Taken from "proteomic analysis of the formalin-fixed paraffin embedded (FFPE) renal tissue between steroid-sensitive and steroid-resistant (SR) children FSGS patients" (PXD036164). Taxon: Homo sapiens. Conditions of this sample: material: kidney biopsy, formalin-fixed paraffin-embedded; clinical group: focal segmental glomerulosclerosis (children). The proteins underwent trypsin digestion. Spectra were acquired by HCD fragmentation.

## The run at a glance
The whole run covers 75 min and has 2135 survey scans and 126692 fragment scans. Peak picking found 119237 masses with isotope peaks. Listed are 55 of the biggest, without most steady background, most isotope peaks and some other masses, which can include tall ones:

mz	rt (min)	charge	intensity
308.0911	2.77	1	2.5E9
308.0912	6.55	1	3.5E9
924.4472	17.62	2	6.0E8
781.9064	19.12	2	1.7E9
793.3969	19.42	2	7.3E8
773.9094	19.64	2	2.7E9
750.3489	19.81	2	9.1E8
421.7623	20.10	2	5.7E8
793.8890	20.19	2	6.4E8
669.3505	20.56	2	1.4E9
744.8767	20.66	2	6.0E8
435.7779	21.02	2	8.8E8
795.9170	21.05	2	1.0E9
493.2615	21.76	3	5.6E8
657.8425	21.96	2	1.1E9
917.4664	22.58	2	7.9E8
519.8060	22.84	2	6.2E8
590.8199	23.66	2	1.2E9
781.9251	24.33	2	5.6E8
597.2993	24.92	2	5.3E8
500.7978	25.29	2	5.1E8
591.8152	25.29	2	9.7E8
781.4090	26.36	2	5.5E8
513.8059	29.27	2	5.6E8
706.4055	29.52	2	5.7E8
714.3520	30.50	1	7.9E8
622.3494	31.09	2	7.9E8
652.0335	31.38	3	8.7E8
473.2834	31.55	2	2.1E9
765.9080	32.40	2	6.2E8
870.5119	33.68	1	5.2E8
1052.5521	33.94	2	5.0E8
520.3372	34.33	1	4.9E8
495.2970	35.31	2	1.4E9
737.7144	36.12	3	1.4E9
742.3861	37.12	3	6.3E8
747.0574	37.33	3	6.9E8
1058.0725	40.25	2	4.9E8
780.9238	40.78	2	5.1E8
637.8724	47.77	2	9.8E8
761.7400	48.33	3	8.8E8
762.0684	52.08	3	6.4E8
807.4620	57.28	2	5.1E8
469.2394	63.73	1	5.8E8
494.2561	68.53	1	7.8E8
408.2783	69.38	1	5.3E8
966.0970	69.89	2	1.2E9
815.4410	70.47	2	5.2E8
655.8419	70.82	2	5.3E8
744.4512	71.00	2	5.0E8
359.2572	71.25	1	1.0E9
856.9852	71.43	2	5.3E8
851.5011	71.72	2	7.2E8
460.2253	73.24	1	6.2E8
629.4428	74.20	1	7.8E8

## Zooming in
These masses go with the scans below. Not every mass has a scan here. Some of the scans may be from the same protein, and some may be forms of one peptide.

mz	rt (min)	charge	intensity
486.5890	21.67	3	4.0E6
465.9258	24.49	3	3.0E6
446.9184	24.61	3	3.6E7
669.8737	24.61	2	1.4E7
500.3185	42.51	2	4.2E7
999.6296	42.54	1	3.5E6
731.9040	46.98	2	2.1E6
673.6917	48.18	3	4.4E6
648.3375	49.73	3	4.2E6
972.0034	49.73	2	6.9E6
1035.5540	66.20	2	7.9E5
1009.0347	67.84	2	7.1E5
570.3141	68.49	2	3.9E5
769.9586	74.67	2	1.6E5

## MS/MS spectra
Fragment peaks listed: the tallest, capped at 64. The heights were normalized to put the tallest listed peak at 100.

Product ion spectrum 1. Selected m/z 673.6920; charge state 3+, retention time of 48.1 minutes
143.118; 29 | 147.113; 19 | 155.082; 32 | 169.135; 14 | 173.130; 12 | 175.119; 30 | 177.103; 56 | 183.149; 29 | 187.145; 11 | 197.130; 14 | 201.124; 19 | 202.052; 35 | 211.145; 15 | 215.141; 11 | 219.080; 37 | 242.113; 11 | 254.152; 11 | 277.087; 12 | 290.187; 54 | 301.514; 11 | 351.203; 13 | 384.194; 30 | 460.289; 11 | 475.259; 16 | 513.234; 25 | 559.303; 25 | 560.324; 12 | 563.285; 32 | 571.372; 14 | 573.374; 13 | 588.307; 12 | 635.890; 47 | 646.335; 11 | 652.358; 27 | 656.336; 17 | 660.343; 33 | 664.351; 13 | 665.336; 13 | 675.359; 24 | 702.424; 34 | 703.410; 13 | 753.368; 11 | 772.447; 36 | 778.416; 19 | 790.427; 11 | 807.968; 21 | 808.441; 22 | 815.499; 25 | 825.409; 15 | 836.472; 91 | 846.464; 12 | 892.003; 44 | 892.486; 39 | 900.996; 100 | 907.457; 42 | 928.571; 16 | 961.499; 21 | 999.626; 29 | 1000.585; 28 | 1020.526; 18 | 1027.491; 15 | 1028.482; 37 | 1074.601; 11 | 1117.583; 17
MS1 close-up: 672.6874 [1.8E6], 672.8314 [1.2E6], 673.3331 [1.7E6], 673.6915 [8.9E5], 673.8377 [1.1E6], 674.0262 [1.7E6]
Assigned peaks: y1 +R (175.119), y4 +LAT (460.289), y5 +I (573.374), y6 +E (702.424), y7 +I (815.499), y8 +L (928.571), y9 +A (999.626), y10++ +K[+14.0157] (571.372), y11++ +E (635.890), y14++ +GTD (772.447), y15++ +A (807.968), y16++ +G (836.472), y17++ +E (900.996), b2 +AM[+15.9949] (219.080), y17-NH3++ (892.486), b2-CH4SO (155.082), prec-CH4SO+++ (652.358)
Top hit: AM[+15.9949]EGAGTDEK[+14.0157]ALIEILATR - highly likely
From: Annexin A6 (ANXA6, P08133)

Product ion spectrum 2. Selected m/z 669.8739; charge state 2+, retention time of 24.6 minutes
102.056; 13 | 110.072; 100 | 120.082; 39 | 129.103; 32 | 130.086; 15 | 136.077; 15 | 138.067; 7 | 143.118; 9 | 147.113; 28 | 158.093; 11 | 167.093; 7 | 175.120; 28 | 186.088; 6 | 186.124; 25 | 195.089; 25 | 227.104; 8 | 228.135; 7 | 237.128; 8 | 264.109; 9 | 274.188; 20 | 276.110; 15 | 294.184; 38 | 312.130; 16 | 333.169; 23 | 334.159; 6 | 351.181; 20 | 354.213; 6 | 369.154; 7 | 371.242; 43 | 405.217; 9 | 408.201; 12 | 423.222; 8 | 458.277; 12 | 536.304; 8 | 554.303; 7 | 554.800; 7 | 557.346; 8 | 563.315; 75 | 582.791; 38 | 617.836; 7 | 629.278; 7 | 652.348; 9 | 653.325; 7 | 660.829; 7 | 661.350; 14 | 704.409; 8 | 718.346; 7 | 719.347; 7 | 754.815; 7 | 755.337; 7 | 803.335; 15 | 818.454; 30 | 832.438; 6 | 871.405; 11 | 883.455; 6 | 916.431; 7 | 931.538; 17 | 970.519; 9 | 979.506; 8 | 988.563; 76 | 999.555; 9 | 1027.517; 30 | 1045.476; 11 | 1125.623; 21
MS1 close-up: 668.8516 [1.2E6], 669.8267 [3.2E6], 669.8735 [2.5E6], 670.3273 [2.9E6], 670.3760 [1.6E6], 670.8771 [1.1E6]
Assigned peaks: y1 +R (175.120), y2 +V (274.188), y3 +P (371.242), y4 +S (458.277), y5 +V (557.346), y6 +F (704.409), y7 +N (818.454), y8 +I (931.538), y9 +G (988.563), y10 +H (1125.623), y10++ (563.315), b3 +NVH (351.181), b4 +G (408.201), y1-NH3 (158.093), y3-NH3 (354.213), y10-H2O++ (554.303), y10-NH3++ (554.800), b3-H2O (333.169), b3-NH3 (334.159), a2 (186.124), prec-NH3++ (661.350), int HG-CO (167.093), int HG (195.089), int IN (228.135), imm. H (110.072), imm. F (120.082)
Top hit: NVHGINFVSPVR - almost certain
From: Dipeptidyl peptidase 1 (CTSC, P53634)
Probably co-isolated: SSHGSAFELEFK/2 at m/z 669.83, with y1 (147.113), y2 (294.184), b3 (312.130), b4 (369.154), b8 (803.335), y9 (1027.517)

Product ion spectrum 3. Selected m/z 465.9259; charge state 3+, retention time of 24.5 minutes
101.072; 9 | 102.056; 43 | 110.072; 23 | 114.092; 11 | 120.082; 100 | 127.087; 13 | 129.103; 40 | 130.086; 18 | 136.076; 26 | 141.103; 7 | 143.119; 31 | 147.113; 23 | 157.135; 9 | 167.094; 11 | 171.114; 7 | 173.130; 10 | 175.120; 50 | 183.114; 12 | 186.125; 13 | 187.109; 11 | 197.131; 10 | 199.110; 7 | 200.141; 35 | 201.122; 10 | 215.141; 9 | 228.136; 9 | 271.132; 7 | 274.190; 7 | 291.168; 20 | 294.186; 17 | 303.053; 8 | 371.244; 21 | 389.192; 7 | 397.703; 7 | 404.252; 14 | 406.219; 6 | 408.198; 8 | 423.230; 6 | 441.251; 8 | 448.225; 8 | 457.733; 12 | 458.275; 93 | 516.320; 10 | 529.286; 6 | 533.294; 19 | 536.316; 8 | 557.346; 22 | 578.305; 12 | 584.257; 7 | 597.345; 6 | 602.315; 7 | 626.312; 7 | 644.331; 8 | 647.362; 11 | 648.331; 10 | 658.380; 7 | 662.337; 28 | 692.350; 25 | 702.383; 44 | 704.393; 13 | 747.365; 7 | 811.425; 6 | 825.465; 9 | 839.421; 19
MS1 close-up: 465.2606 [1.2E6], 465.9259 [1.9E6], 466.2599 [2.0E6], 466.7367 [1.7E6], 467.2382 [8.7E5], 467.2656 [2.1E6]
Assigned peaks: y1 +R (175.120), y2 +V (274.190), y3 +P (371.244), y3++ (186.125), y4 +S (458.275), y5 +V (557.346), b3 +NVH[+57.0215] (408.198), b5 +GI (578.305), b6 +N (692.350), b7 +F (839.421), y4-NH3 (441.251), b11-H2O++ (602.315), a7 (811.425), imm. H (110.072), imm. F (120.082)
Top hit: NVH[+57.0215]GINFVSPVR - about even; alternatively [+57.0215]-NVHGINFVSPVR - less likely
From: Dipeptidyl peptidase 1 (CTSC, P53634), if the peptide is right

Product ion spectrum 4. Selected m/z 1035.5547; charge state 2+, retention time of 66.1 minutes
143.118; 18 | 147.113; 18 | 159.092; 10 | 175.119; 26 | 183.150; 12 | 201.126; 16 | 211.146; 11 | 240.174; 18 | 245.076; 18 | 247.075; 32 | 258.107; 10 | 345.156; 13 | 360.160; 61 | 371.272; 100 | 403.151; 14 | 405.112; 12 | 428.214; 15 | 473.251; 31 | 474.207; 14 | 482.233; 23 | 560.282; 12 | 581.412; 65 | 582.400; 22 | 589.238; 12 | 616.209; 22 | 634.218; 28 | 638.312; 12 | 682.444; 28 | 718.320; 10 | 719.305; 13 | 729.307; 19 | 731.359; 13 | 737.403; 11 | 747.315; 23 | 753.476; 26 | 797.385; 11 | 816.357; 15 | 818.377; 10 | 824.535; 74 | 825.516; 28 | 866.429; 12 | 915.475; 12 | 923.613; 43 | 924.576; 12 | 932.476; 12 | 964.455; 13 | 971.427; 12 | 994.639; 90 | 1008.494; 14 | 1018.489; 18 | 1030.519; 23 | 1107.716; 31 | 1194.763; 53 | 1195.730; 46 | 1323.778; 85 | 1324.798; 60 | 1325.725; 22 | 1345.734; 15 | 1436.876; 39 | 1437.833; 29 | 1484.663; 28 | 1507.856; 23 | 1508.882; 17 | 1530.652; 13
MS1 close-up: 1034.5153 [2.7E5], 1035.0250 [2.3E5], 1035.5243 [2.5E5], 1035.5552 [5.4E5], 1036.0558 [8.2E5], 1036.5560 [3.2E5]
Assigned peaks: y3 +PK[+14.0157]L (371.272), y5 +PI (581.412), y6 +T (682.444), y7 +A (753.476), y8 +A (824.535), y9 +V (923.613), y10 +A (994.639), y11 +I (1107.716), y12 +S (1194.763), y13 +E (1323.778), y14 +I (1436.876), b4 (403.151), b6 +C[+57.0215]A (634.218), b7 +I (747.315), b6-H2O (616.209), b7-H2O (729.307), a7 (719.305), int DEC[+57.0215] (405.112), int EC[+57.0215]AI (474.207)
Top hit: GTDEC[+57.0215]AIESIAVAATPIPK[+14.0157]L - highly likely
From: Dipeptidyl peptidase 1 (CTSC, P53634)

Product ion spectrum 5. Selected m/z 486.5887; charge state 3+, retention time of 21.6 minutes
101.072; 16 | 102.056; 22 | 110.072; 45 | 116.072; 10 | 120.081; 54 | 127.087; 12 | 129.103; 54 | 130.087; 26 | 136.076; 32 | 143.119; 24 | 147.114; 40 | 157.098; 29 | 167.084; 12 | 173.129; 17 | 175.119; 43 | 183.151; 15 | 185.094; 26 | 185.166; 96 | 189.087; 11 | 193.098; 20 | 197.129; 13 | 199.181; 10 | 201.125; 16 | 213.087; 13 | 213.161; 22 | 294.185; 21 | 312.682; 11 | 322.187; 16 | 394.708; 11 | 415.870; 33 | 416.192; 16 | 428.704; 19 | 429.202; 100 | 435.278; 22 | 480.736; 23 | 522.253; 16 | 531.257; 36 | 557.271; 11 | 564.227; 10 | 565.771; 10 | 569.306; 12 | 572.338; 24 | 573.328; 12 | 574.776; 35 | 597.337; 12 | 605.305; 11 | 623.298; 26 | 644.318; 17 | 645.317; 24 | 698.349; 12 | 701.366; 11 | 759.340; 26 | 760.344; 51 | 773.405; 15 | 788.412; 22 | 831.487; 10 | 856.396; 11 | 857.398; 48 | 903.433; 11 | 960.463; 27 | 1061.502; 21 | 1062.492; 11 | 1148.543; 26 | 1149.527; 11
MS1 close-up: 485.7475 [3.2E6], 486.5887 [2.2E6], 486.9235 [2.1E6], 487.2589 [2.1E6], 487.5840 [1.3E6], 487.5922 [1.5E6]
Assigned peaks: y1 +R (175.119), y2 +F (322.187), y3 +L (435.278), y4 +H (572.338), y5 +E (701.366), y6 +S (788.412), y6++ (394.708), y7 +D (903.433), y8 +G (960.463), y8++ (480.736), y9 +T (1061.502), y9++ (531.257), y10 +S (1148.543), y10++ (574.776), y11++ +P (623.298), y11+++ (415.870), b2 +VI (213.161), y9-H2O++ (522.253), y10-H2O++ (565.771), a2 (185.166), imm. E (102.056), imm. H (110.072), imm. F (120.081)
Top hit: VIPSTGDSEHLFR - almost certain
From: Cadherin-related family member 2 (CDHR2, Q9BYE9)

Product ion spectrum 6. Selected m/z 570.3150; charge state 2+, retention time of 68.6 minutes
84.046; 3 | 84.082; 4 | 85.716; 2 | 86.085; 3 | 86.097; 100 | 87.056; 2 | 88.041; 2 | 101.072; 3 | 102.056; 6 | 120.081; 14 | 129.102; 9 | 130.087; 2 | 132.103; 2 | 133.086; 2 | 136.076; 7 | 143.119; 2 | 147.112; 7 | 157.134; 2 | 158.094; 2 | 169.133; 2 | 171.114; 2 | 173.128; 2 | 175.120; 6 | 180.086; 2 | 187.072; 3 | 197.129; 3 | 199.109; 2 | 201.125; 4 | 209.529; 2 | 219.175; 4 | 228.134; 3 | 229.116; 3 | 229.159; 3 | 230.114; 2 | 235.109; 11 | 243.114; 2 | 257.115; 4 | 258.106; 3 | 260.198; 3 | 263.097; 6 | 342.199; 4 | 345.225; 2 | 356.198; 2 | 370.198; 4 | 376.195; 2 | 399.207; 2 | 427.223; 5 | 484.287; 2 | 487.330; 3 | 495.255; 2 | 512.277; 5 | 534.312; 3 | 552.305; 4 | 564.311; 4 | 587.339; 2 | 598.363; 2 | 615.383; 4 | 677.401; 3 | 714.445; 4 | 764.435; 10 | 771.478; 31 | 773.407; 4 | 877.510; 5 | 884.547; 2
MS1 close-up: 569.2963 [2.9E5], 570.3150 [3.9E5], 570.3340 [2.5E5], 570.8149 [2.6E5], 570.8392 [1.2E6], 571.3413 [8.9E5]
Assigned peaks: y1 +R (175.120), y4 +ELF (564.311), y5 +I (677.401), y6 +S (764.435), y7 +L (877.510), b2 +DF (263.097), y1-NH3 (158.094), a1 (88.041), a2 (235.109), int LS-CO (173.128), int LS (201.125), imm. L/I (86.097), imm. E (102.056), imm. F (120.081)
Top hit: DFLSIELFR - highly likely
From: Laminin subunit alpha-1 (LAMA1, P25391)

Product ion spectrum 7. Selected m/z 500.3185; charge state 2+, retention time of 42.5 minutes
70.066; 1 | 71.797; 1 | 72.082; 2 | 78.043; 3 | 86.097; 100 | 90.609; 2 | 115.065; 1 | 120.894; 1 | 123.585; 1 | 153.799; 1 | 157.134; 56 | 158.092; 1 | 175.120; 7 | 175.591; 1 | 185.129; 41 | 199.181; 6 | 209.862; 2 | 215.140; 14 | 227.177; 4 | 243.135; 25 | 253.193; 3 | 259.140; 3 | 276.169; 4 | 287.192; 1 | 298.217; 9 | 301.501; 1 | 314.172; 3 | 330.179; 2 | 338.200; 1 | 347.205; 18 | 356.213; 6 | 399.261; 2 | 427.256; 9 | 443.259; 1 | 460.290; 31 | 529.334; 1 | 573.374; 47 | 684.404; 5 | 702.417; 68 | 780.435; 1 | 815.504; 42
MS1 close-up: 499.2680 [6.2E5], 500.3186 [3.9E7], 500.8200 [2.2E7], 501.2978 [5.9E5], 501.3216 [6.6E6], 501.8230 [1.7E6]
Against scan 1, the neutral mass is about 1019.43 Da lighter. Recurring here: that scan's y1, y4, y5, y6 and y7.
Assigned peaks: y1 +R (175.120), y2 +T (276.169), y3 +A (347.205), y4 +L (460.290), y5 +I (573.374), y5++ (287.192), y6 +E (702.417), y7 +I (815.504), b2 +AL (185.129), b3 +I (298.217), b4 +E (427.256), y1-NH3 (158.092), y2-NH3 (259.140), y3-NH3 (330.179), y4-NH3 (443.259), y6-H2O (684.404), a2 (157.134), a4 (399.261), int LI-CO (199.181), int IE-CO (215.140), int LI (227.177), int IE (243.135), imm. L/I (86.097)
Top hit: ALIEILATR - almost certain
From: Annexin A6 (ANXA6, P08133)

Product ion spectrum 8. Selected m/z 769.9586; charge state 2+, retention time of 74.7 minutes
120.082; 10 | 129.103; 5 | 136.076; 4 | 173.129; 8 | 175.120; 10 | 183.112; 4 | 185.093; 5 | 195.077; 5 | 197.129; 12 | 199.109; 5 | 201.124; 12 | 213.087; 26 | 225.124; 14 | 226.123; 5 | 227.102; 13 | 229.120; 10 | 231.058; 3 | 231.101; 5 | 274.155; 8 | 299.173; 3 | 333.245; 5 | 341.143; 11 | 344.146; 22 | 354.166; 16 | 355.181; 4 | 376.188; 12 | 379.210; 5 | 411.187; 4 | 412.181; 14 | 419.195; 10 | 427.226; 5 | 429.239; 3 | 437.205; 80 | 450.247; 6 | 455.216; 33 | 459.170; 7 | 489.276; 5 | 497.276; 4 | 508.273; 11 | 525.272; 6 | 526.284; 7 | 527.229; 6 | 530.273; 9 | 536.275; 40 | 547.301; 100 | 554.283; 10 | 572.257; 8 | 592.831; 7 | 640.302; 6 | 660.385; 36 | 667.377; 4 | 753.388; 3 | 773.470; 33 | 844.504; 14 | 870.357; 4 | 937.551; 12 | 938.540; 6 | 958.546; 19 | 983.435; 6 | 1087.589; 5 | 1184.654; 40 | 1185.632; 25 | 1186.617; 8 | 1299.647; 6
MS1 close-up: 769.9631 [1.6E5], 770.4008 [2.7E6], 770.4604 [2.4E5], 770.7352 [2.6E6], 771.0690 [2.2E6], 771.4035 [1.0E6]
Assigned peaks: no ion series assigned
Top hit: not identified

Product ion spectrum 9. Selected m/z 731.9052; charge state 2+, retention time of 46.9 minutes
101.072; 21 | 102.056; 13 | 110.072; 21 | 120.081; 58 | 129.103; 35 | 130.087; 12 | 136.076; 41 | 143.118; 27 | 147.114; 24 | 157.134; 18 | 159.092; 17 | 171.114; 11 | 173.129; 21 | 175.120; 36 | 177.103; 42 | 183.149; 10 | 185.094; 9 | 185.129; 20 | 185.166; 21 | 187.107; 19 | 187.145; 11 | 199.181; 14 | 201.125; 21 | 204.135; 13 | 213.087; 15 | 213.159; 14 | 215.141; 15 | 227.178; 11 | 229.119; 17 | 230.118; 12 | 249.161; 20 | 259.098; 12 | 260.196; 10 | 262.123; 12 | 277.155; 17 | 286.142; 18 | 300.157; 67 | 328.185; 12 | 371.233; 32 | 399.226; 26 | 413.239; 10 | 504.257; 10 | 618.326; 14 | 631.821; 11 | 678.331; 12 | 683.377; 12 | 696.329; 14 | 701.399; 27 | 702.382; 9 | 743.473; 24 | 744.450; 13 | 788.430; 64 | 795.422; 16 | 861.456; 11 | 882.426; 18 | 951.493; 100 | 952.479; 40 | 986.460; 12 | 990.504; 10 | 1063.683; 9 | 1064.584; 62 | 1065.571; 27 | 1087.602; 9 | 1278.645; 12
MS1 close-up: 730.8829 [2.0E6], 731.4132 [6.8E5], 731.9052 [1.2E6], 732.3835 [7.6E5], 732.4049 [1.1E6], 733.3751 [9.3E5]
Assigned peaks: y1 +R (175.120), y6 (701.399), y7 +S (788.430), y8 +Y (951.493), y9 +L (1064.584), b2 +LA (185.129), b3 +D (300.157), b4 +V (399.226), a2 (157.134), a4 (371.233), int ADV (286.142), imm. E (102.056), imm. Y (136.076)
Top hit: LADVLYSGLENIR - almost certain
From: Laminin subunit alpha-1 (LAMA1, P25391)

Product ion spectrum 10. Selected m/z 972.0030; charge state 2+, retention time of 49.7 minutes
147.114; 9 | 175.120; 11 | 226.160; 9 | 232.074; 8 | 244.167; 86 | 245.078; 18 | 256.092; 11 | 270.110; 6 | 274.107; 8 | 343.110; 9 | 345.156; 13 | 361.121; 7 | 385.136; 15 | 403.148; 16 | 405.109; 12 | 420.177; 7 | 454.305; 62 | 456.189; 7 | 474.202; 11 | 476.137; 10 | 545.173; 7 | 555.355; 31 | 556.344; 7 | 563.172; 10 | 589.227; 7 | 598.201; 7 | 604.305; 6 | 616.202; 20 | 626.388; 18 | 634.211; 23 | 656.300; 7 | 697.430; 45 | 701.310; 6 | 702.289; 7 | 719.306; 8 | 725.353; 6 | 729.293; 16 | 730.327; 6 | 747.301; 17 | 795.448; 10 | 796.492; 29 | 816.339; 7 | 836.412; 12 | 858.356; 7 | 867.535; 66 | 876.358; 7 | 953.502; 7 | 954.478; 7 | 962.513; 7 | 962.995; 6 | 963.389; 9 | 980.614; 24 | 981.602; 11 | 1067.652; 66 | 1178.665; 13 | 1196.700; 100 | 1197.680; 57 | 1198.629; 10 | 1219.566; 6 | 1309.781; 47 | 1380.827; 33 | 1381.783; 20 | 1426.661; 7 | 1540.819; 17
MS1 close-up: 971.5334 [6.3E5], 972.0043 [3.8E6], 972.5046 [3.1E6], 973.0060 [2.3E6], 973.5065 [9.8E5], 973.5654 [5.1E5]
Relative to scan 4, the neutral mass is about 127.10 Da lighter. Recurring here: scan 4's b4, b6 and b7. Shifted by that mass: that scan's y3 to 244.167 (y2 here), y5 to 454.305 (y4 here), y8 to 697.430 (y7 here), y9 to 796.492 (y8 here), y10 to 867.535 (y9 here).
Assigned peaks: y1 +K (147.114), y2 +P (244.167), y4 +PI (454.305), y5 +T (555.355), y6 +A (626.388), y7 +A (697.430), y8 +V (796.492), y9 +A (867.535), y10 +I (980.614), y11 +S (1067.652), y12 +E (1196.700), y13 +I (1309.781), y14 +A (1380.827), y15 +C[+57.0215] (1540.819), b3 +GTD (274.107), b4 +E (403.148), b5 +C[+57.0215] (563.172), b6 +A (634.211), b7 +I (747.301), b8 +E (876.358), b9 +S (963.389), y12-H2O (1178.665), b3-H2O (256.092), b4-H2O (385.136), b5-H2O (545.173), b6-H2O (616.202), b7-H2O (729.293), a7 (719.306), prec-H2O++ (962.995), int C[+57.0215]A (232.074), int DE (245.078), int EC[+57.0215]A-H2O (343.110), int EC[+57.0215]A (361.121), int DEC[+57.0215] (405.109), int EC[+57.0215]AI (474.202)
Top hit: GTDEC[+57.0215]AIESIAVAATPIPK - almost certain
From: Dipeptidyl peptidase 1 (CTSC, P53634)

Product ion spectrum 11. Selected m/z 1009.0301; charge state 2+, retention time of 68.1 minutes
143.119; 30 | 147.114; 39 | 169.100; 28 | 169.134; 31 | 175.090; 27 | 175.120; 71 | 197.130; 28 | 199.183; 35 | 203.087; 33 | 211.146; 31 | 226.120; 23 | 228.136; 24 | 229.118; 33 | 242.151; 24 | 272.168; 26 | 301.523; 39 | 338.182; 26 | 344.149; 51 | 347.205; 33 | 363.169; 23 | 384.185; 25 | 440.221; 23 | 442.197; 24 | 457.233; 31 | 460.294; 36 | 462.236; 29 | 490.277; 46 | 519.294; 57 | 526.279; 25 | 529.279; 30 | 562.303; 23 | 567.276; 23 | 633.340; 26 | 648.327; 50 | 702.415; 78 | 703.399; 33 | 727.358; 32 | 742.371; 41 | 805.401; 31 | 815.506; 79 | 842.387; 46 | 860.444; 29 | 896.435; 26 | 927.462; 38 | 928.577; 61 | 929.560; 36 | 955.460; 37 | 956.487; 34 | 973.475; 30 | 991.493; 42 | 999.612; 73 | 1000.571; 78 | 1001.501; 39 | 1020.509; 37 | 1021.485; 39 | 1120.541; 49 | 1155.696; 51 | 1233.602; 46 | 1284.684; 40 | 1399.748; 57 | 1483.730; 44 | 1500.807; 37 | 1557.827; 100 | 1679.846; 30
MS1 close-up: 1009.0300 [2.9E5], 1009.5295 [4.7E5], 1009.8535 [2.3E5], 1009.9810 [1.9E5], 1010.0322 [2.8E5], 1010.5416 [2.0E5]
Against scan 7, the neutral mass is about 1017.42 Da heavier. Recurring here: that scan's y1, y3, y4, y6 and y7.
Assigned peaks: y1 +R (175.120), y3 +AT (347.205), y4 +L (460.294), y6 +EI (702.415), y7 +I (815.506), y8 +L (928.577), y9 +A (999.612), y10 +K[+27.9949] (1155.696), y13 +TDE (1500.807), y14 +G (1557.827), b2 +AM (203.087), a2 (175.090)
Top hit: AMEGAGTDEK[+27.9949]ALIEILATR - highly likely
From: Annexin A6 (ANXA6, P08133)

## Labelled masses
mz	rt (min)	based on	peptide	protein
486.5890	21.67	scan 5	VIPSTGDSEHLFR	CDHR2
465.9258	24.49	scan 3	NVH[+57.0215]GINFVSPVR (only a guess)	CTSC, if the peptide is right
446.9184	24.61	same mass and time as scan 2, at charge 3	NVHGINFVSPVR	CTSC
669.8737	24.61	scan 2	NVHGINFVSPVR	CTSC
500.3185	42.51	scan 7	ALIEILATR	ANXA6
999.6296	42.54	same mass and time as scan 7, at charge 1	ALIEILATR	ANXA6
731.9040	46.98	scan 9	LADVLYSGLENIR	LAMA1
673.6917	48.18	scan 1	AM[+15.9949]EGAGTDEK[+14.0157]ALIEILATR	ANXA6
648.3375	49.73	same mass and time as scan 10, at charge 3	GTDEC[+57.0215]AIESIAVAATPIPK	CTSC
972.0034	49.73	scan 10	GTDEC[+57.0215]AIESIAVAATPIPK	CTSC
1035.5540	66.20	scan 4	GTDEC[+57.0215]AIESIAVAATPIPK[+14.0157]L	CTSC
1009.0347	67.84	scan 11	AMEGAGTDEK[+27.9949]ALIEILATR	ANXA6
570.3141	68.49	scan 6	DFLSIELFR	LAMA1
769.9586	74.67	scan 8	unlabelled	-

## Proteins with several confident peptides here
- Scans 1, 7 and 11: 2 peptides of Annexin A6 (ANXA6, P08133). These scans cover residues 447-465 of its 673 residues.
- Scans 2, 4 and 10: 3 peptides of Dipeptidyl peptidase 1 (CTSC, P53634). These scans cover residues 239-250 and 444-463 of its 463 residues. Scan 3 may belong here too.
- Scans 6 and 9: 2 peptides of Laminin subunit alpha-1 (LAMA1, P25391). These scans cover residues 1881-1893 and 2352-2360 of its 3075 residues.